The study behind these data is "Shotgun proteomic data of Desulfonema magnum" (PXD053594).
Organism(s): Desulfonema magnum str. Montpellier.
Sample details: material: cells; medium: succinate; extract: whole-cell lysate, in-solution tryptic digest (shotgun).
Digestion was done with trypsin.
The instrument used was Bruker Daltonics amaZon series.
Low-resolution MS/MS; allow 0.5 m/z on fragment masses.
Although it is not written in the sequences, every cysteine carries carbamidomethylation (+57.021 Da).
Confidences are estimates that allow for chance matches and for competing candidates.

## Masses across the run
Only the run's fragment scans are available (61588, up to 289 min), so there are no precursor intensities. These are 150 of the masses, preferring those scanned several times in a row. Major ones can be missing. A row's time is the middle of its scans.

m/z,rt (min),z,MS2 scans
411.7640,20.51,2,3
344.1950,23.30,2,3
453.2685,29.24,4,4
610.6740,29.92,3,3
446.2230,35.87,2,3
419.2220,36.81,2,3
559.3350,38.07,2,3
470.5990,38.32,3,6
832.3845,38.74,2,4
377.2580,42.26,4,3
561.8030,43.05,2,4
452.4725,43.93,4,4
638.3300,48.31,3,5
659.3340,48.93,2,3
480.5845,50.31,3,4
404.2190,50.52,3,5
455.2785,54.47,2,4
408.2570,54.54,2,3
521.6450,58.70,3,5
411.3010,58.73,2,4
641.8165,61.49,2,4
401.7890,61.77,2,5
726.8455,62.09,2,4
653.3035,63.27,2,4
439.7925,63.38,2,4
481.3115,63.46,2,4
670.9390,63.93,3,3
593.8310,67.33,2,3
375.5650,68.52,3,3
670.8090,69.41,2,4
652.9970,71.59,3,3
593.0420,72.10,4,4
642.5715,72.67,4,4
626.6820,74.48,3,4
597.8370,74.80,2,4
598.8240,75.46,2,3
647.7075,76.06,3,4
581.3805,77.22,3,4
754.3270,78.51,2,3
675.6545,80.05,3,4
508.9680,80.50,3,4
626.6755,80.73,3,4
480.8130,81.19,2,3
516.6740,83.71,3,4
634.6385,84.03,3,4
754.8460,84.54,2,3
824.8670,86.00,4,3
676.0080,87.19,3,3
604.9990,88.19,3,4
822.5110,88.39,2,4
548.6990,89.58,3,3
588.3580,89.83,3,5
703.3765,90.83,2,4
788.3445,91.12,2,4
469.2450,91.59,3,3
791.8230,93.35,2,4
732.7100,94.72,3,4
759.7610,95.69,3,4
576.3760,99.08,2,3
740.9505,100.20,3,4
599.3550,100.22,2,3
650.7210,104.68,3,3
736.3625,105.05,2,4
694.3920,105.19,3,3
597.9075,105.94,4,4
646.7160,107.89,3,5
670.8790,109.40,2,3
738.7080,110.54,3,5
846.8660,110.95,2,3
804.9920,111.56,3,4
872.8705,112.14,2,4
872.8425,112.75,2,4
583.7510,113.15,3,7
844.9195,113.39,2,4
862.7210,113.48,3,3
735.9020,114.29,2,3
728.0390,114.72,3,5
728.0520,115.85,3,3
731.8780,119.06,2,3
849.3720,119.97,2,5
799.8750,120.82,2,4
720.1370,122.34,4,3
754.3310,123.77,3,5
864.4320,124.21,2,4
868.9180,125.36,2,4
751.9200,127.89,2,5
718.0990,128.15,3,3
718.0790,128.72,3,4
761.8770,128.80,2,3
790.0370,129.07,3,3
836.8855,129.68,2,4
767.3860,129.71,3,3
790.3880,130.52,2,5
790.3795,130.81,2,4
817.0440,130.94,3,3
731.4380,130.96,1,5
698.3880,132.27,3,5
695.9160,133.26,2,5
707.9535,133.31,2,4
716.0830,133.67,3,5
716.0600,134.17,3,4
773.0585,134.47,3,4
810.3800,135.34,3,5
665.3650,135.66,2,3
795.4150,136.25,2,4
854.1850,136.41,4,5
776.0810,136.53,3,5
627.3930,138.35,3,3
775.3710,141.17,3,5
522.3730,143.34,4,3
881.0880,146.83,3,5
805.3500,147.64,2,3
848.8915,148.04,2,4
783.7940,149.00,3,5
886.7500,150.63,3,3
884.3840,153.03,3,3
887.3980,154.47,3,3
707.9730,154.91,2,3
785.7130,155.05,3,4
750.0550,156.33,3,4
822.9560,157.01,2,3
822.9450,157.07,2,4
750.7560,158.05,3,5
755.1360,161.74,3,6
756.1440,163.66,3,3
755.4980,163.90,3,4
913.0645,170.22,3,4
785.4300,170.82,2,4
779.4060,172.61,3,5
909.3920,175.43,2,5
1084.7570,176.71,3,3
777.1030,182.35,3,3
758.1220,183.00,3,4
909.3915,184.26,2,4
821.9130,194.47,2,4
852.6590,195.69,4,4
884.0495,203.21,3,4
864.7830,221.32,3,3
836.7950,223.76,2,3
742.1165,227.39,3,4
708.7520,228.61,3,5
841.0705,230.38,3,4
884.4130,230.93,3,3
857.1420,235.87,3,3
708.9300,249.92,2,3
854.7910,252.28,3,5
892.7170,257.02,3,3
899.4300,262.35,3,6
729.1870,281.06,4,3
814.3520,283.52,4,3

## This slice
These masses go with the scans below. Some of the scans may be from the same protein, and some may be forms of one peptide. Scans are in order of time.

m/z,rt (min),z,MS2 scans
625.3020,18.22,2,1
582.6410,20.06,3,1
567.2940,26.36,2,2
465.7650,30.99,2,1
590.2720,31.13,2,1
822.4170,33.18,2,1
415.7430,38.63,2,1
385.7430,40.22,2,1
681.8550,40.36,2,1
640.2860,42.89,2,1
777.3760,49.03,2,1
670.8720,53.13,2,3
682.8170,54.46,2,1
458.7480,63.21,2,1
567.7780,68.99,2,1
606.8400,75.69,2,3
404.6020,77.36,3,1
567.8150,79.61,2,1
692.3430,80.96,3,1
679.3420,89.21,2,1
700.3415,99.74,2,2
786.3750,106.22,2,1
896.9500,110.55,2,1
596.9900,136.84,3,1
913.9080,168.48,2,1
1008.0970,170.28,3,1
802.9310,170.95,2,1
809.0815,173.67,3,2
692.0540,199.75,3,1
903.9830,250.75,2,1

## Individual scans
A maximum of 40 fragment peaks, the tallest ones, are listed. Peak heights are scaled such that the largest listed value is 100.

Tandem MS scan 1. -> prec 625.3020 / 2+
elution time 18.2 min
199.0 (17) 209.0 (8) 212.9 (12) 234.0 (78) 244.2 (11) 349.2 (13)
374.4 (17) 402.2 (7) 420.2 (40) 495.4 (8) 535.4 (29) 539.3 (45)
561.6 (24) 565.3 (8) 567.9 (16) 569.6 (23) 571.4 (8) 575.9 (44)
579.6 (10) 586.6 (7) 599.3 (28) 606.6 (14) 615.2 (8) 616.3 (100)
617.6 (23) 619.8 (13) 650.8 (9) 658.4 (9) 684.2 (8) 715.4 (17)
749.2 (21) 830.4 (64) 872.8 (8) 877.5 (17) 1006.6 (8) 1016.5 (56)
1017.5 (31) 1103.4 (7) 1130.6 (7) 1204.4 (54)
ID: TAAEKVDDADSK - secure, 98%
Protein: Rubrerythrin (dnm_079730, A0A975BVC0)
Assignments: {"234.0": "y2", "244.2": "b3", "349.2": "y3", "402.2": "y4-H2O", "420.2": "y4", "535.4": "y5", "539.3": "y10^2", "616.3": "precursor-H2O^2", "715.4": "b7", "830.4": "b8", "877.5": "y8", "1006.6": "y9", "1016.5": "b10", "1017.5": "b10+i", "1103.4": "b11", "1130.6": "y11-H2O"}

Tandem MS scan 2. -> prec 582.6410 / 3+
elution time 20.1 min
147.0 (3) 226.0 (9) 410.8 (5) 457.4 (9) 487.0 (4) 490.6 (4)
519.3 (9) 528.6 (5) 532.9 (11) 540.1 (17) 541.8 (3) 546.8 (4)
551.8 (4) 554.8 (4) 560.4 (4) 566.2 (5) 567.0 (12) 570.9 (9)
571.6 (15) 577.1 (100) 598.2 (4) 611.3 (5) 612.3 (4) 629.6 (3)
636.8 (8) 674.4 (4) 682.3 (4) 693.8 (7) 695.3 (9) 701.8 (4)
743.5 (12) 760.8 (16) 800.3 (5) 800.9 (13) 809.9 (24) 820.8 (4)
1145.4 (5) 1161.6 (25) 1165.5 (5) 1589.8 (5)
ID: KPMVGNNVSHAHNVNK - secure, 99%
Protein: Large ribosomal subunit protein bL28 (rpmB, A0A975GK99)
Assignments: {"147.0": "y1", "226.0": "b2", "532.9": "b10^2", "540.1": "y15^3", "560.4": "y10^2", "577.1": "precursor-H2O^3", "611.3": "y5", "636.8": "b12^2 or y12-H2O^2", "682.3": "y6", "693.8": "b13^2", "695.3": "y13^2", "743.5": "b14^2", "760.8": "y14^2", "809.9": "y15^2"}

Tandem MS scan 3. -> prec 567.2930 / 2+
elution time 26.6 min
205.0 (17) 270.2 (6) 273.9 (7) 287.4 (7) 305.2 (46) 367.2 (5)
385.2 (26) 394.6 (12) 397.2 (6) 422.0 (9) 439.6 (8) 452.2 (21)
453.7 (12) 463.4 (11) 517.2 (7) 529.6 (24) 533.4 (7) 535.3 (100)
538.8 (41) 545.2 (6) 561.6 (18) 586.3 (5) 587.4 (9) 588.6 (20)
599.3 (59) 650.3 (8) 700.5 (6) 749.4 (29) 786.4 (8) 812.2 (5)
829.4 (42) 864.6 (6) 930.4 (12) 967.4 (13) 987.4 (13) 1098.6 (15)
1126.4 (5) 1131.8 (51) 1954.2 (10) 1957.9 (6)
ID: RIDVDTETGK - secure, 99%
Protein: Formate-tetrahydrofolate ligase (fhs, A0A975BTN9)
Assignments: {"270.2": "b2", "305.2": "y3", "367.2": "b3-H2O", "385.2": "b3", "517.2": "y5-H2O", "535.3": "y5", "599.3": "b5", "650.3": "y6", "700.5": "b6", "749.4": "y7", "829.4": "b7", "864.6": "y8", "930.4": "b8", "987.4": "b9"}

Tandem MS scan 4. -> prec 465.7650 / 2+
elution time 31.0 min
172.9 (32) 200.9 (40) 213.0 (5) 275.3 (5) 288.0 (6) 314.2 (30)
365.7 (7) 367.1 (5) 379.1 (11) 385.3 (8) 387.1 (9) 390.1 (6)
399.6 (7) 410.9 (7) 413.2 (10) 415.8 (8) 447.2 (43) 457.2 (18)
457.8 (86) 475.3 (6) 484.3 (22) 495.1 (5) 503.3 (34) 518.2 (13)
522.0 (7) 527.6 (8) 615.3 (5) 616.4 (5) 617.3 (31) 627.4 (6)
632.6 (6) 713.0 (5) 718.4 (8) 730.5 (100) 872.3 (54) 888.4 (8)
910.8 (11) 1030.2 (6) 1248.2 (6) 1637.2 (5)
ID: TVIVAGGADK - secure, 99%
Protein: DUF4198 (dnm_086620, A0A975GT04)
Assignments: {"172.9": "a2", "200.9": "b2", "314.2": "b3", "365.7": "y8^2", "385.3": "a4", "390.1": "y4", "413.2": "b4", "447.2": "y5", "484.3": "b5", "518.2": "y6", "617.3": "y7", "730.5": "y8"}

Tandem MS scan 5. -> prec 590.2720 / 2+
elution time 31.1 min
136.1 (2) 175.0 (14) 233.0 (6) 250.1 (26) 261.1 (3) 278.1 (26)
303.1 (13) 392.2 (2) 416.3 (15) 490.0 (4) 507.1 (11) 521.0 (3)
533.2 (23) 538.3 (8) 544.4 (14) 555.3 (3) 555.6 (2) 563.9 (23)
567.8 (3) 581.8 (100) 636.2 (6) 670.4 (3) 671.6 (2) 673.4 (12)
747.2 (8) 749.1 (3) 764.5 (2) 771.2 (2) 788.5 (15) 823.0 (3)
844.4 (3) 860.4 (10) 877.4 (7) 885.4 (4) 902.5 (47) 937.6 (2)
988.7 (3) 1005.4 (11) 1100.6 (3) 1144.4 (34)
ID: NYNDEQLQR - secure, 99%
Protein: Formate-tetrahydrofolate ligase (fhs, A0A975BTN9)
Assignments: {"136.1": "immonium Y", "175.0": "y1", "250.1": "a2", "261.1": "b2-NH3", "278.1": "b2", "303.1": "y2", "392.2": "b3", "416.3": "y3", "490.0": "b4-NH3", "507.1": "b4", "533.2": "y8^2", "544.4": "y4", "581.8": "precursor-H2O^2", "636.2": "b5", "673.4": "y5", "747.2": "b6-NH3", "788.5": "y6", "860.4": "b7-NH3", "877.4": "b7", "885.4": "y7-NH3", "902.5": "y7", "1005.4": "b8"}

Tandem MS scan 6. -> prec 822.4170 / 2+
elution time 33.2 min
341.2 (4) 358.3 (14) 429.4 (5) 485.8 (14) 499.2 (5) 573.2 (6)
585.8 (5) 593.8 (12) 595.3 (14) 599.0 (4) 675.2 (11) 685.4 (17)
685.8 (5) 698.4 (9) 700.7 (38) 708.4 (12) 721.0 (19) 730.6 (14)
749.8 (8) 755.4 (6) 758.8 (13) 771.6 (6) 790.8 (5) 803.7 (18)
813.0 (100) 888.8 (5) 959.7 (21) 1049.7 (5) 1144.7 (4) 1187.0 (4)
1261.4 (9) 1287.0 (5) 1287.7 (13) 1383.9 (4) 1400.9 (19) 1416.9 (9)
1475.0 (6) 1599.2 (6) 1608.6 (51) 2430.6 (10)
ID: LACLHLNHGGAAANPK - secure, 99%
Protein: NADH:flavin oxidoreductase family protein (dnm_035140, A0A975GN75)
Assignments: {"341.2": "y3-NH3", "358.3": "y3", "429.4": "y4", "593.8": "y12^2", "595.3": "b5", "685.4": "y8", "700.7": "b14^2", "708.4": "b6", "730.6": "y14^2", "749.8": "b15^2", "813.0": "precursor-H2O^2", "959.7": "b8", "1049.7": "y11", "1144.7": "b11", "1383.9": "b14-NH3", "1400.9": "b14"}

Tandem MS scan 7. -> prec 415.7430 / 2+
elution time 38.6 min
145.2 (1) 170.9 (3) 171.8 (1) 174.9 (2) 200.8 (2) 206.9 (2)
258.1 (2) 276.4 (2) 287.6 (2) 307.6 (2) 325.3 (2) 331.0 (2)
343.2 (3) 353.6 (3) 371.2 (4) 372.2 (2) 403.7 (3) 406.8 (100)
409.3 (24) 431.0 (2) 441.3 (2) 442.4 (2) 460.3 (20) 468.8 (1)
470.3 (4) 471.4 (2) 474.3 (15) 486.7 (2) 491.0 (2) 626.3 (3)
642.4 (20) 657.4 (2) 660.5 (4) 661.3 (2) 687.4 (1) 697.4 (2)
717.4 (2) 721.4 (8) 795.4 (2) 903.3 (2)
ID: IGSIVADR - secure, 99%
Protein: D-3-phosphoglycerate dehydrogenase (serA2, A0A975GS90)
Assignments: {"174.9": "y1", "258.1": "b3", "371.2": "b4", "406.8": "precursor-H2O^2", "460.3": "y4", "470.3": "b5", "642.4": "y6-H2O", "660.5": "y6", "661.3": "y6+i"}

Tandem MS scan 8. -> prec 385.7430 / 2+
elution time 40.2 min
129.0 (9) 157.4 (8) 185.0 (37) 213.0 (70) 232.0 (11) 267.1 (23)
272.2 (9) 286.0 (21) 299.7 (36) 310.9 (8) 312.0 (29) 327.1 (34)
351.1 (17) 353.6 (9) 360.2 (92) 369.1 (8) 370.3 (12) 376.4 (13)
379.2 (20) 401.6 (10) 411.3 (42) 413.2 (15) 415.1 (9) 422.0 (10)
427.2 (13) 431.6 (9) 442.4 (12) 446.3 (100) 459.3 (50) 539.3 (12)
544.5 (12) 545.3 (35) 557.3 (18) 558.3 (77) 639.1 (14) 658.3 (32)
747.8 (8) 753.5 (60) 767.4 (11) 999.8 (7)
ID: VLVVGAGR - probable, 95%
Protein: NADH:flavin oxidoreductase family protein (dnm_035140, A0A975GN75)
Assignments: {"213.0": "b2", "232.0": "y2", "360.2": "y4", "411.3": "b4", "459.3": "y5", "539.3": "b6", "558.3": "y6"}

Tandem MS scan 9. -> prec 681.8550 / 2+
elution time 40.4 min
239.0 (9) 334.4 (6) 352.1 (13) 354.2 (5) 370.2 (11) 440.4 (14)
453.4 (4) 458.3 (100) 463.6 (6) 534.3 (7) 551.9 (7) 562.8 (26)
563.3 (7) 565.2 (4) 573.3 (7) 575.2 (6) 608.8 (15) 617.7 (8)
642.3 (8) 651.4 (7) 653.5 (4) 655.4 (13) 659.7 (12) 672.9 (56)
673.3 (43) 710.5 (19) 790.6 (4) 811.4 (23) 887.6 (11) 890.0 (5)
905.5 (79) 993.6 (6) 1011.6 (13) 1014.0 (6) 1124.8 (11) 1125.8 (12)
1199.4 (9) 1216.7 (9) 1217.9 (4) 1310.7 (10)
ID: THLSLTHDPTLK - secure, 99%
Protein: Formate-tetrahydrofolate ligase (fhs, A0A975BTN9)
Assignments: {"239.0": "b2", "334.4": "b3-H2O", "352.1": "b3", "440.4": "y4-H2O", "453.4": "b8^2", "458.3": "y4", "534.3": "b5-H2O", "562.8": "y10^2", "573.3": "y5", "608.8": "b11^2", "653.5": "b6", "672.9": "precursor-H2O^2", "710.5": "y6", "790.6": "b7", "811.4": "y7", "887.6": "b8-H2O", "905.5": "b8", "993.6": "y9-H2O", "1011.6": "y9", "1124.8": "y10", "1216.7": "b11", "1217.9": "b11+i"}

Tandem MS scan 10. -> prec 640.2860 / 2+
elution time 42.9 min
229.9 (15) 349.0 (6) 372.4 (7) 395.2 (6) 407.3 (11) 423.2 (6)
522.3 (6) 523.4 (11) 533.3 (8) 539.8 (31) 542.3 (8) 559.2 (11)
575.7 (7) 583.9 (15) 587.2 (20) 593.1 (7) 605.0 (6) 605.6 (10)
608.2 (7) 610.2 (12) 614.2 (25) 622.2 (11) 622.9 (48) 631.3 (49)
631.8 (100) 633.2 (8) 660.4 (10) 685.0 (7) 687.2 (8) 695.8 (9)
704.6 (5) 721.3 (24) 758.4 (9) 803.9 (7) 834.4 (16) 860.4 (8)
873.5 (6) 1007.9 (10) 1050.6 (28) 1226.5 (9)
ID: TQSEIQADMTR - secure, 99%
Protein: Concanavalin A-like lectin/glucanases domain-containing protein (dnm_052550, A0A975GPV4)
Assignments: {"229.9": "b2", "407.3": "y3", "522.3": "y4", "542.3": "b5-NH3", "559.2": "b5", "593.1": "y5", "631.8": "precursor-H2O^2", "687.2": "b6", "721.3": "y6", "758.4": "b7", "834.4": "y7", "873.5": "b8", "1050.6": "y9"}

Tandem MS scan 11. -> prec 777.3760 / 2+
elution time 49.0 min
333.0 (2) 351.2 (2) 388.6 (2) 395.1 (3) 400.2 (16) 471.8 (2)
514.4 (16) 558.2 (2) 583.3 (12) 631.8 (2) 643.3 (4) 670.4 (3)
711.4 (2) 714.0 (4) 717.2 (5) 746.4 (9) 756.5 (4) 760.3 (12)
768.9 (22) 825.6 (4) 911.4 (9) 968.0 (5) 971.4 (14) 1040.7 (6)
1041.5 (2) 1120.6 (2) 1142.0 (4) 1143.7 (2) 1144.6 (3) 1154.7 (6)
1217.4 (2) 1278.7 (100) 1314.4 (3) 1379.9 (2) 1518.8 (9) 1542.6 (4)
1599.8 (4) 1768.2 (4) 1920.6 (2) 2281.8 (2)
ID: FQHGISQLENPQR - secure, 99%
Protein: Large ribosomal subunit protein uL29 (rpmC, A0A975GL41)
Assignments: {"395.1": "b3-H2O", "400.2": "y3", "514.4": "y4", "583.3": "b5", "643.3": "y5", "670.4": "b6", "756.5": "y6", "911.4": "b8", "971.4": "y8", "1040.7": "b9", "1041.5": "b9+i", "1154.7": "b10", "1278.7": "y11", "1379.9": "b12"}

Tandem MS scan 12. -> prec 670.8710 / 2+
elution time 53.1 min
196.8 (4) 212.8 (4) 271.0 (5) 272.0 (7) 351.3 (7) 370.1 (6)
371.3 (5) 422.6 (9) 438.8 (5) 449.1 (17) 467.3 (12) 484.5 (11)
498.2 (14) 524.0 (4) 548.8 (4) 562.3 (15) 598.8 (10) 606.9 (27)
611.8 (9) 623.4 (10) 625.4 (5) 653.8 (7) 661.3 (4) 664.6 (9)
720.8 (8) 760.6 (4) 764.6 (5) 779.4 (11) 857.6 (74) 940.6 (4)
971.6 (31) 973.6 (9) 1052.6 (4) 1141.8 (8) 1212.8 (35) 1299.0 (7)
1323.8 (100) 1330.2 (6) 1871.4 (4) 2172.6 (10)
ID: KAGINPVVCINR - secure, 99%
Protein: Formate-tetrahydrofolate ligase (fhs, A0A975BTN9)
Assignments: {"370.1": "b4", "467.3": "b5-NH3", "484.5": "b5", "562.3": "y4", "606.9": "y11^2", "661.3": "y5", "760.6": "y6", "779.4": "b8", "857.6": "y7", "971.6": "y8", "1052.6": "b10", "1141.8": "y10", "1212.8": "y11"}

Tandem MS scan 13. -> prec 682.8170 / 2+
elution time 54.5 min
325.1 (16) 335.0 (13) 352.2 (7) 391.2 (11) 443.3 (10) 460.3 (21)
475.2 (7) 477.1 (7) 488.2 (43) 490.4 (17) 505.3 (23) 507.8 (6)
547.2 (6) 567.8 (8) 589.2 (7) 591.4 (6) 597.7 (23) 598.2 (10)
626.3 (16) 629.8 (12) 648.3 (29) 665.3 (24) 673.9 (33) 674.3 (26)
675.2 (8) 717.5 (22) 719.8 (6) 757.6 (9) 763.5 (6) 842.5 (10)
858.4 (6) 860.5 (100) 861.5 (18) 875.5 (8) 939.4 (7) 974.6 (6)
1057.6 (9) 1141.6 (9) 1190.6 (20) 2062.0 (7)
ID: LGYGNPDGTVTDR - secure, 99%
Protein: NADH:flavin oxidoreductase family protein (dnm_035140, A0A975GN75)
Assignments: {"325.1": "y6^2", "391.2": "y3 or b4", "477.1": "a5", "488.2": "b5-NH3 or y9^2", "490.4": "y4", "505.3": "b5", "591.4": "y5", "597.7": "y11^2", "626.3": "y12^2", "648.3": "y6", "673.9": "precursor-H2O^2", "717.5": "b7", "763.5": "y7", "842.5": "y8-H2O", "858.4": "b9-NH3", "860.5": "y8", "861.5": "y8+i", "875.5": "b9", "1057.6": "b11-H2O", "1190.6": "b12"}

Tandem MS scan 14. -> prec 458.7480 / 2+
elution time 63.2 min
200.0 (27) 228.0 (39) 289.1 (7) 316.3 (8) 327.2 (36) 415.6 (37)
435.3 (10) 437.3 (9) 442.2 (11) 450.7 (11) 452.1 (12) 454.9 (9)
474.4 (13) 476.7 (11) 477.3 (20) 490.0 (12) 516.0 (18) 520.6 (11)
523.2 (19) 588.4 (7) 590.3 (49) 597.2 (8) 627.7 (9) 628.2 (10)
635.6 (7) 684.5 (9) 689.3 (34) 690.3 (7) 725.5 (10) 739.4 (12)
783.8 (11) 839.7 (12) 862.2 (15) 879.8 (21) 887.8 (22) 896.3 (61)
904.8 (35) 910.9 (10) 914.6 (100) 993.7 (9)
ID: NIVIGMGGR - probable, 95%
Protein: Formate-tetrahydrofolate ligase (fhs, A0A975BTN9)
Assignments: {"200.0": "a2", "228.0": "b2", "289.1": "y3", "327.2": "b3", "477.3": "y5", "590.3": "y6", "628.2": "b6", "689.3": "y7", "690.3": "y7+i", "725.5": "b8-NH3"}

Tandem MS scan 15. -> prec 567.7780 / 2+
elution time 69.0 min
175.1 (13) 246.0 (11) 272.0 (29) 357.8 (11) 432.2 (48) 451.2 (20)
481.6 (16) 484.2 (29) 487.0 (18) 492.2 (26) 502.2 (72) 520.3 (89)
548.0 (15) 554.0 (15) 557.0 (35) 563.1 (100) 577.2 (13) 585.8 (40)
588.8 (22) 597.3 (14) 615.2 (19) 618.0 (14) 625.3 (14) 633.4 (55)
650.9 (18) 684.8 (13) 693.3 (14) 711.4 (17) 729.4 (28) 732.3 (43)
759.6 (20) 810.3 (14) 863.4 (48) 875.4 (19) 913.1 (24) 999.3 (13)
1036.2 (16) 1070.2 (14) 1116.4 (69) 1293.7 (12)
ID: DGVMVINCAR - secure, 99%
Protein: D-3-phosphoglycerate dehydrogenase (serA2, A0A975GS90)
Assignments: {"175.1": "y1", "246.0": "y2", "272.0": "b3", "432.2": "y7^2", "484.2": "b5-H2O", "502.2": "b5", "520.3": "y4", "597.3": "b6-H2O", "633.4": "y5", "711.4": "b7-H2O", "729.4": "b7", "732.3": "y6", "863.4": "y7"}

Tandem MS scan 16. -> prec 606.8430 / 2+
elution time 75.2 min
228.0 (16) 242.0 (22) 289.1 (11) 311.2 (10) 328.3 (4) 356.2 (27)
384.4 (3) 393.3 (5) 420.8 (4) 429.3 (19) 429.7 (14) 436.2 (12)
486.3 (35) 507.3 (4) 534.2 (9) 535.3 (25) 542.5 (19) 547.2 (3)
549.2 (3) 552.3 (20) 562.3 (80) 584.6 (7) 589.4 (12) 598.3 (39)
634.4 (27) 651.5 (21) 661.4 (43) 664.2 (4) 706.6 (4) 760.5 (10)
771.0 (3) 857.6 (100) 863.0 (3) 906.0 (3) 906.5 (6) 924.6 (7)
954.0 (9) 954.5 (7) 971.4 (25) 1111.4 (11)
Against scan 12, the neutral mass is about 128.06 Da lighter. Recurring here: that scan's y4, y5, y6, y7 and y8. Moved by the same mass: that scan's b5 to 356.2 (b4 here), b8 to 651.5 (b7 here), b10 to 924.6 (b9 here).
ID: AGINPVVCINR - secure, 99%
Protein: Formate-tetrahydrofolate ligase (fhs, A0A975BTN9)
Assignments: {"289.1": "y2", "328.3": "a4", "356.2": "b4", "384.4": "y3-H2O", "429.3": "y7^2", "436.2": "b5-NH3", "486.3": "y8^2", "535.3": "b6-NH3", "552.3": "b6", "562.3": "y4", "634.4": "b7-NH3", "651.5": "b7", "661.4": "y5", "760.5": "y6", "857.6": "y7", "906.5": "b9-H2O", "924.6": "b9", "954.5": "y8-NH3", "971.4": "y8"}

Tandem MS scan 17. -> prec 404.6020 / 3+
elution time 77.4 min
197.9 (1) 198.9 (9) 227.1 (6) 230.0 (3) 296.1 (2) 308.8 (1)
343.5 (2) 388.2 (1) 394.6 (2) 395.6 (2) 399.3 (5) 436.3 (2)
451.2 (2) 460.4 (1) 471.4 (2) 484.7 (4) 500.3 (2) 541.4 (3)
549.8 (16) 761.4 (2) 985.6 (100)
ID: LLNGELIALKK - secure, 99%
Protein: Rubrerythrin (dnm_079730, A0A975BVC0)
Assignments: {"198.9": "a2", "227.1": "b2", "230.0": "y4^2", "388.2": "y3", "436.3": "y8^2", "549.8": "y10^2", "985.6": "y9"}

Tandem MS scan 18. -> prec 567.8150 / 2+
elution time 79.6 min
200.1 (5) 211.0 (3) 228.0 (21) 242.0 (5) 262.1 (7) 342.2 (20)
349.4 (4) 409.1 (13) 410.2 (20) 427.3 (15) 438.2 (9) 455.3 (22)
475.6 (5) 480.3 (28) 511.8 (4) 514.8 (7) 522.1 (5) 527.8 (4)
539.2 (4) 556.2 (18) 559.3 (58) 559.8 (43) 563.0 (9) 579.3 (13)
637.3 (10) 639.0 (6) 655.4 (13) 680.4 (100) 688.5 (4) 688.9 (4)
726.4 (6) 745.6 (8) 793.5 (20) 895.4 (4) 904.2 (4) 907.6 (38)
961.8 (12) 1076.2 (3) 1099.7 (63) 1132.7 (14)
ID: LNNITVAFDK - secure, 99%
Protein: Formate-tetrahydrofolate ligase (fhs, A0A975BTN9)
Assignments: {"200.1": "a2", "228.0": "b2", "262.1": "y2", "342.2": "b3", "409.1": "y3", "427.3": "a4", "438.2": "b4-NH3", "455.3": "b4", "480.3": "y4", "539.2": "b5-NH3", "556.2": "b5", "579.3": "y5", "637.3": "b6-H2O", "655.4": "b6", "680.4": "y6", "726.4": "b7", "793.5": "y7", "907.6": "y8"}

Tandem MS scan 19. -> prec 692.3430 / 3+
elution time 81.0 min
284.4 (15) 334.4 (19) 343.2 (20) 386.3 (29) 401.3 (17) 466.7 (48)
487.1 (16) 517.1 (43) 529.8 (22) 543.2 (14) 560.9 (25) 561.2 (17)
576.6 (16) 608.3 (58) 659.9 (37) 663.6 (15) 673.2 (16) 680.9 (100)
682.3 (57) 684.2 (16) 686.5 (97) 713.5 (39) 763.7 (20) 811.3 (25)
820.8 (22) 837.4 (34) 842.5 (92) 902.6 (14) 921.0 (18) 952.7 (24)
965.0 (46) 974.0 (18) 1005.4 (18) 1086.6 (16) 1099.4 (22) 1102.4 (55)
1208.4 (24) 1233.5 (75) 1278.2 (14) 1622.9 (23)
ID: GLEHQHVMTSLEYFQGAK - secure, 99%
Protein: NADH:flavin oxidoreductase family protein (dnm_035140, A0A975GN75)
Assignments: {"386.3": "y4-NH3", "401.3": "b7^2", "466.7": "b8^2", "517.1": "b9^2", "560.9": "b10^2", "682.3": "b12^2", "686.5": "precursor-H2O^3", "713.5": "y6", "763.7": "b13^2", "837.4": "b14^2", "842.5": "y7", "965.0": "b17^2", "1233.5": "b11"}

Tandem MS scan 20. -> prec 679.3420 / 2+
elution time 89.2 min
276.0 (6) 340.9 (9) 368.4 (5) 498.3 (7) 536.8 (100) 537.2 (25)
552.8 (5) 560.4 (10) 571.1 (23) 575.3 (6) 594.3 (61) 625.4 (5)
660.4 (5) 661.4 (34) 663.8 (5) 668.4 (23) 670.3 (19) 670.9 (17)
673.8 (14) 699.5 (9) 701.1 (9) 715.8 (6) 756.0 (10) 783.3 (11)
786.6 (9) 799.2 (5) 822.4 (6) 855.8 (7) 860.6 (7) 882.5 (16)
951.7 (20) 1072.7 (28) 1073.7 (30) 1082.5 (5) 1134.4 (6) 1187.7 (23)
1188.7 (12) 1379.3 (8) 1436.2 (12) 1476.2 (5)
ID: AVDPDGLDVSLEK - secure, 99%
Protein: DUF4198 (dnm_086620, A0A975GT04)
Assignments: {"498.3": "b5", "536.8": "y10^2", "575.3": "y5", "594.3": "y11^2", "668.4": "b7", "670.3": "precursor-H2O^2", "783.3": "b8", "860.6": "y8", "882.5": "b9", "1072.7": "y10", "1082.5": "b11", "1187.7": "y11", "1188.7": "y11+i"}

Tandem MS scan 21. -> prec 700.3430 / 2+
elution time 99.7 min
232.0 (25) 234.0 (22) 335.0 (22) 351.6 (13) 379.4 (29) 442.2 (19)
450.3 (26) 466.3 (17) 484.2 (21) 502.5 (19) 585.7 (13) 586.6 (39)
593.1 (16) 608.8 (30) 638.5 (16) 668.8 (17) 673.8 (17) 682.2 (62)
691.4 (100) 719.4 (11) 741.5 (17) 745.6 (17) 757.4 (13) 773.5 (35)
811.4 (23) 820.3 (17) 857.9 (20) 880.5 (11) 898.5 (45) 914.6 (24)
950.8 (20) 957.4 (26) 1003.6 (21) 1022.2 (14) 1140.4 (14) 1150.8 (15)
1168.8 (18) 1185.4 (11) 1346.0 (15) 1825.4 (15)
ID: TLSSISETMAFGR - secure, 99%
Protein: Cyclic nucleotide-binding domain-containing protein (dnm_041990, A0A975BM04)
Assignments: {"232.0": "y2", "379.4": "y3", "450.3": "y4", "484.2": "b5-H2O", "502.5": "b5", "682.2": "y6", "691.4": "precursor-H2O^2", "811.4": "y7", "880.5": "y8-H2O", "898.5": "y8", "950.8": "b9", "1003.6": "b10-H2O", "1150.8": "b11-H2O", "1168.8": "b11", "1185.4": "y11"}

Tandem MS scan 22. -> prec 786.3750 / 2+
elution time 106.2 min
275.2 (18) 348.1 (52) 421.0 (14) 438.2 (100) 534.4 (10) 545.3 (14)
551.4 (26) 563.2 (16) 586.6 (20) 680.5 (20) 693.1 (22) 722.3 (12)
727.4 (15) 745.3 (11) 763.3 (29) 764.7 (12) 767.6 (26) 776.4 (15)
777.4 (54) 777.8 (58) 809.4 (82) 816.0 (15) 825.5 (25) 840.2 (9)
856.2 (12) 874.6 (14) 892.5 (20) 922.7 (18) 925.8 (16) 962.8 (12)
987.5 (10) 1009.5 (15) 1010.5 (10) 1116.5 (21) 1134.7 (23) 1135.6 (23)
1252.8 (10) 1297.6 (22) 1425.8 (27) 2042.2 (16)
ID: AGFESASLEELYQK - secure, 99%
Protein: D-3-phosphoglycerate dehydrogenase (serA2, A0A975GS90)
Assignments: {"275.2": "y2", "438.2": "y3", "534.4": "y4-NH3", "545.3": "b6-H2O", "551.4": "y4", "563.2": "b6", "680.5": "y5", "722.3": "y12^2", "745.3": "b8-H2O", "763.3": "b8", "777.8": "precursor-H2O^2", "809.4": "y6", "892.5": "b9", "922.7": "y7", "1009.5": "y8", "1010.5": "y8+i", "1116.5": "b11-H2O", "1134.7": "b11", "1297.6": "b12", "1425.8": "b13 or y12-H2O"}

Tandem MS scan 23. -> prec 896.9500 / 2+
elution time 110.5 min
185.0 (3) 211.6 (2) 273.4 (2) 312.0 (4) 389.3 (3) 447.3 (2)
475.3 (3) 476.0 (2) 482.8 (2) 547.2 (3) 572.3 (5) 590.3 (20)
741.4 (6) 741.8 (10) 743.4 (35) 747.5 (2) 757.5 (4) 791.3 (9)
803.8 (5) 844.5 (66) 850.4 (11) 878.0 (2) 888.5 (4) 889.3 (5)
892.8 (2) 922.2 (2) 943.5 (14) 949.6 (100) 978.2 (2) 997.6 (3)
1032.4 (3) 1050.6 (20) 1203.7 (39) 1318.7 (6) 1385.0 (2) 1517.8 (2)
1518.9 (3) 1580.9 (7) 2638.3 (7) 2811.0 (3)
ID: VIVYDPYVTPEQIEK - secure, 99%
Protein: D-3-phosphoglycerate dehydrogenase (serA2, A0A975GS90)
Assignments: {"389.3": "y3", "447.3": "a4", "475.3": "b4", "572.3": "b5-H2O", "590.3": "b5", "741.8": "y12^2", "743.4": "y6", "791.3": "y13^2", "844.5": "y7", "850.4": "b7", "943.5": "y8", "949.6": "b8", "1050.6": "b9", "1203.7": "y10", "1318.7": "y11", "1517.8": "b13", "1518.9": "b13+i", "1580.9": "y13"}

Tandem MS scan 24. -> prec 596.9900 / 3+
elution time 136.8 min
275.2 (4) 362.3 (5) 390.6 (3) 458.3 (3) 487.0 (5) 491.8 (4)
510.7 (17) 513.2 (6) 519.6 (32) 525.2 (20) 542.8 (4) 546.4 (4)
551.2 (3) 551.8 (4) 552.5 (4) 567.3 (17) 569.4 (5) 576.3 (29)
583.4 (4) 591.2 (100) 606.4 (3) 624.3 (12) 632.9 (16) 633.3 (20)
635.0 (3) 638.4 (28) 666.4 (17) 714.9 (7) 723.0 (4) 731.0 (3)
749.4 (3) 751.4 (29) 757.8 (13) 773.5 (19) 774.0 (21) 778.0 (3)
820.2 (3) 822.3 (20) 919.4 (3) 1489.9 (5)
ID: GWTLPIRDVLIYSGAK - secure, 99%
Protein: Formate-tetrahydrofolate ligase (fhs, A0A975BTN9)
Assignments: {"275.2": "y3", "362.3": "y4", "458.3": "b4", "510.7": "b9-H2O^2 or y14-NH3^3", "519.6": "b9^2", "525.2": "y5", "552.5": "y10-H2O^2", "567.3": "b10-H2O^2", "576.3": "b10^2", "591.2": "precursor-H2O^3", "624.3": "b11-H2O^2 or b11-NH3^2", "633.3": "b11^2", "638.4": "y6", "666.4": "y12^2", "723.0": "y13^2", "751.4": "y7", "757.8": "b13^2", "773.5": "y14^2", "822.3": "b15^2"}

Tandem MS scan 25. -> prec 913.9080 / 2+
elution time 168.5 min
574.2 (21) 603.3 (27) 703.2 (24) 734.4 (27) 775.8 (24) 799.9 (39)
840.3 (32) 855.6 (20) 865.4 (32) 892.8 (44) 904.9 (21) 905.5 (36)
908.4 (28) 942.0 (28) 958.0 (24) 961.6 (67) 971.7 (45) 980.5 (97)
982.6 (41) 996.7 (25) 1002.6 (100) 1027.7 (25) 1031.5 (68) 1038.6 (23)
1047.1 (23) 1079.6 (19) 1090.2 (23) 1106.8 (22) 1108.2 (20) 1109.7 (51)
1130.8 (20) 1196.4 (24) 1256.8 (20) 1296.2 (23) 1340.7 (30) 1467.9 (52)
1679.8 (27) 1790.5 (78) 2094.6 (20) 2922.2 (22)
ID: VEMGWIMDFCAQALR - secure, 99%
Protein: Formate-tetrahydrofolate ligase (fhs, A0A975BTN9)
Assignments: {"603.3": "b5", "734.4": "y12^2", "799.9": "y13^2", "855.6": "y14-H2O^2", "865.4": "y7", "904.9": "precursor-H2O^2", "980.5": "y8", "1109.7": "b9", "1340.7": "b11", "1467.9": "y12"}

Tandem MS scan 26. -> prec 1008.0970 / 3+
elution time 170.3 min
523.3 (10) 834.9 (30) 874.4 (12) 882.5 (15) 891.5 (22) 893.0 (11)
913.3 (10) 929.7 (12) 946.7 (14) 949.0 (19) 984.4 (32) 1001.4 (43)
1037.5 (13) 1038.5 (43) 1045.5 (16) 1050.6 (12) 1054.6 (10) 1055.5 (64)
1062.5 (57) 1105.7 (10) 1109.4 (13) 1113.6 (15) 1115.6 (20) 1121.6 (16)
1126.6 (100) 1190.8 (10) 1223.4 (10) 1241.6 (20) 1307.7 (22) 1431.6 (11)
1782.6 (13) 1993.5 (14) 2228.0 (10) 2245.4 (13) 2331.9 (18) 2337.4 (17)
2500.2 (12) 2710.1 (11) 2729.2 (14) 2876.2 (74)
ID: HWELGGDGALEFADAVIDACNEENDFK - probable, 90%
Protein: Formate-tetrahydrofolate ligase (fhs, A0A975BTN9)
Assignments: {"523.3": "y4", "834.9": "b16^2", "882.5": "b17-H2O^2", "891.5": "b17^2", "929.7": "y16^2", "949.0": "b18^2", "984.4": "b19^2", "1037.5": "y8-H2O", "1038.5": "y8-NH3", "1050.6": "y18^2", "1055.5": "y8", "1105.7": "y20-H2O^2", "1109.4": "y9-NH3", "1121.6": "b21^2", "1126.6": "y9", "1223.4": "y10-H2O", "1241.6": "y10", "1307.7": "b24^2", "2228.0": "y20", "2500.2": "b23", "2729.2": "b25", "2876.2": "b26"}

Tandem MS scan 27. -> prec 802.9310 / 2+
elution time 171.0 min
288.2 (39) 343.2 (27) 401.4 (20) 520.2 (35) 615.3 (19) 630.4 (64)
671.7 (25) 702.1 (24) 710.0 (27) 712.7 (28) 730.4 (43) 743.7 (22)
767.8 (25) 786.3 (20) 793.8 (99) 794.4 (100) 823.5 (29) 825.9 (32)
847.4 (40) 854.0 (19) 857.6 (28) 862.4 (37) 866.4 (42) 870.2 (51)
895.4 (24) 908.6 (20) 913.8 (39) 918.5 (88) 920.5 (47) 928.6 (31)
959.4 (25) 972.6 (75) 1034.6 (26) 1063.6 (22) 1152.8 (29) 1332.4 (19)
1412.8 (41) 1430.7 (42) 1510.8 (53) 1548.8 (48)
ID: GSIDFLDNLNDLIR - secure, 99%
Protein: SAM-dependent methyltransferase (dnm_030330, A0A975BKD0)
Assignments: {"288.2": "y2", "401.4": "y3", "520.2": "b5", "615.3": "b6-H2O", "630.4": "y5", "730.4": "b7-H2O", "794.4": "precursor-H2O^2", "857.6": "y7", "862.4": "b8", "972.6": "y8", "1412.8": "b13-H2O", "1430.7": "b13"}

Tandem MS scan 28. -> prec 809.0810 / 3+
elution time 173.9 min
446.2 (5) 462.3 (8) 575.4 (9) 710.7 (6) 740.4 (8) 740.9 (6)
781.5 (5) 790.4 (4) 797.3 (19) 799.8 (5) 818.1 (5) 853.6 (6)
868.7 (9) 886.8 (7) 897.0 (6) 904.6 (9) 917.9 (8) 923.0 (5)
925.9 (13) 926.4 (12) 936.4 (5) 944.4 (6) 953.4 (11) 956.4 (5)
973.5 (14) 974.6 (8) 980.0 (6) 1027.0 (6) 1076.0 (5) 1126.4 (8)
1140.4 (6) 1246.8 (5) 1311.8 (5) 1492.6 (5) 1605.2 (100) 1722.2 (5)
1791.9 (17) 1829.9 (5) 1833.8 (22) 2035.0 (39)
ID: TSAIFDPQGEAELYLQSLADTR - probable, 90%
Protein: Rubrerythrin (dnm_079730, A0A975BVC0)
Assignments: {"462.3": "y4", "575.4": "y5", "790.4": "y7", "925.9": "b17^2", "944.4": "y17-H2O^2", "953.4": "y17^2", "973.5": "b18-H2O^2", "1027.0": "y18^2", "1126.4": "b21^2", "1246.8": "b12", "1833.8": "b17-NH3", "2035.0": "b19"}

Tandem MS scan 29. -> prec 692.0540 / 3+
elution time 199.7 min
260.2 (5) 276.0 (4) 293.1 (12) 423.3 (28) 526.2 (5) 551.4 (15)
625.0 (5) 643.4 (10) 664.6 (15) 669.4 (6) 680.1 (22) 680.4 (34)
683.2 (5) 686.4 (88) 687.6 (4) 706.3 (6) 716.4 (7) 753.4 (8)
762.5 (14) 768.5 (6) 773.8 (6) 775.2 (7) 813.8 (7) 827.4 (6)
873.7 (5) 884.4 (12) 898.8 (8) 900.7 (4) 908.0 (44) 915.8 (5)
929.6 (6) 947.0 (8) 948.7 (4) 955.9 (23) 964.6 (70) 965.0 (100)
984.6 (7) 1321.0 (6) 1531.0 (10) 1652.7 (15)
ID: EAQTNVAVAVADQIIQYLK - secure, 99%
Protein: D-3-phosphoglycerate dehydrogenase (serA2, A0A975GS90)
Assignments: {"260.2": "y2", "423.3": "y3", "551.4": "y4", "643.4": "b6", "664.6": "y5", "680.4": "y12^2", "686.4": "precursor-H2O^3", "716.4": "y13^2", "753.4": "b15-H2O^2", "762.5": "b15^2", "873.7": "y16^2", "884.4": "b9", "908.0": "b17^2", "955.9": "b18-H2O^2", "964.6": "b18^2", "1531.0": "y14"}

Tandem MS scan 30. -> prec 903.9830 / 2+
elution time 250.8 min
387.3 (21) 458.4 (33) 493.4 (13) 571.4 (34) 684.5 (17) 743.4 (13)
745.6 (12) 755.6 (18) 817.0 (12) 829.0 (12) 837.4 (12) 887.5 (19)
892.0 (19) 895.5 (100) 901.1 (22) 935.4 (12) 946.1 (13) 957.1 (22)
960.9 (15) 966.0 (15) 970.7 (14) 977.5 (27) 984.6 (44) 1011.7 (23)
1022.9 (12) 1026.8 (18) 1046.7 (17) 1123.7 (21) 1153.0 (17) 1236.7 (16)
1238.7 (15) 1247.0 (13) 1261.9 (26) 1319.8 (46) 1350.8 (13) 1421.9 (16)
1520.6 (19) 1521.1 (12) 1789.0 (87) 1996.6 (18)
ID: FGIAVGSECMAILAVIR - secure, 99%
Protein: Formate-tetrahydrofolate ligase (fhs, A0A975BTN9)
Assignments: {"387.3": "y3", "458.4": "y4", "571.4": "y5", "684.5": "y6", "743.4": "b8-H2O", "745.6": "y14^2", "755.6": "y7", "1046.7": "y9", "1123.7": "b11", "1236.7": "b12", "1319.8": "y12"}

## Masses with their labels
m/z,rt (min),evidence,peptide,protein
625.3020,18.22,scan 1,TAAEKVDDADSK,Rubrerythrin (A0A975BVC0)
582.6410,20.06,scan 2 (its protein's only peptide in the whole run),KPMVGNNVSHAHNVNK,rpmB (rests on one peptide)
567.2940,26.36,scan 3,RIDVDTETGK,fhs
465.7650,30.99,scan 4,TVIVAGGADK,DUF4198 (A0A975GT04)
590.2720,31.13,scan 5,NYNDEQLQR,fhs
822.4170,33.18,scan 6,LACLHLNHGGAAANPK,NADH:flavin oxidoreductase family protein (A0A975GN75)
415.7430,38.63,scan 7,IGSIVADR,serA2
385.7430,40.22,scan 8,VLVVGAGR,NADH:flavin oxidoreductase family protein (A0A975GN75)
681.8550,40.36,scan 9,THLSLTHDPTLK,fhs
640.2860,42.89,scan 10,TQSEIQADMTR,Concanavalin A-like lectin/glucanases domain-containing protein (A0A975GPV4)
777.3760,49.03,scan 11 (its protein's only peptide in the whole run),FQHGISQLENPQR,rpmC (rests on one peptide)
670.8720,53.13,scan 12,KAGINPVVCINR,fhs
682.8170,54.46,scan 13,LGYGNPDGTVTDR,NADH:flavin oxidoreductase family protein (A0A975GN75)
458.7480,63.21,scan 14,NIVIGMGGR,fhs
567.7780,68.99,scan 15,DGVMVINCAR,serA2
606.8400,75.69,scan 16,AGINPVVCINR,fhs
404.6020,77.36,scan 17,LLNGELIALKK,Rubrerythrin (A0A975BVC0)
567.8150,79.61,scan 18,LNNITVAFDK,fhs
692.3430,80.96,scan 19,GLEHQHVMTSLEYFQGAK,NADH:flavin oxidoreductase family protein (A0A975GN75)
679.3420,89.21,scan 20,AVDPDGLDVSLEK,DUF4198 (A0A975GT04)
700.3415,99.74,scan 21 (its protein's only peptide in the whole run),TLSSISETMAFGR,Cyclic nucleotide-binding domain-containing protein (A0A975BM04) (rests on one peptide)
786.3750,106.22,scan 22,AGFESASLEELYQK,serA2
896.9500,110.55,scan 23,VIVYDPYVTPEQIEK,serA2
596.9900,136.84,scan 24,GWTLPIRDVLIYSGAK,fhs
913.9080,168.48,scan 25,VEMGWIMDFCAQALR,fhs
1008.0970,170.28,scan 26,HWELGGDGALEFADAVIDACNEENDFK,fhs
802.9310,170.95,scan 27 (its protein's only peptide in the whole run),GSIDFLDNLNDLIR,SAM-dependent methyltransferase (A0A975BKD0) (rests on one peptide)
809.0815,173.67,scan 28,TSAIFDPQGEAELYLQSLADTR,Rubrerythrin (A0A975BVC0)
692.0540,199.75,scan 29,EAQTNVAVAVADQIIQYLK,serA2
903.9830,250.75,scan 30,FGIAVGSECMAILAVIR,fhs

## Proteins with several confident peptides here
- Scans 1, 17 and 28: 3 peptides of Rubrerythrin (dnm_079730, A0A975BVC0). These scans cover residues 28-39, 69-90 and 149-159 of its 159 residues.
- Scans 3, 5, 9, 12, 14, 16, 18, 24, 25, 26 and 30: 11 peptides of Formate-tetrahydrofolate ligase (fhs, A0A975BTN9). These scans cover residues 161-169, 183-206, 216-232, 241-250, 399-410, 438-464, 519-530, 535-550 and 573-582 of its 587 residues.
- Scans 4 and 20: 2 peptides of DUF4198 (dnm_086620, A0A975GT04). These scans cover residues 73-85 and 142-151 of its 273 residues.
- Scans 6, 8, 13 and 19: 4 peptides of NADH:flavin oxidoreductase family protein (dnm_035140, A0A975GN75). These scans cover residues 26-38, 96-111, 477-494 and 501-508 of its 637 residues.
- Scans 7, 15, 22, 23 and 29: 5 peptides of D-3-phosphoglycerate dehydrogenase (serA2, A0A975GS90). These scans cover residues 151-158, 166-194, 222-231 and 285-303 of its 526 residues.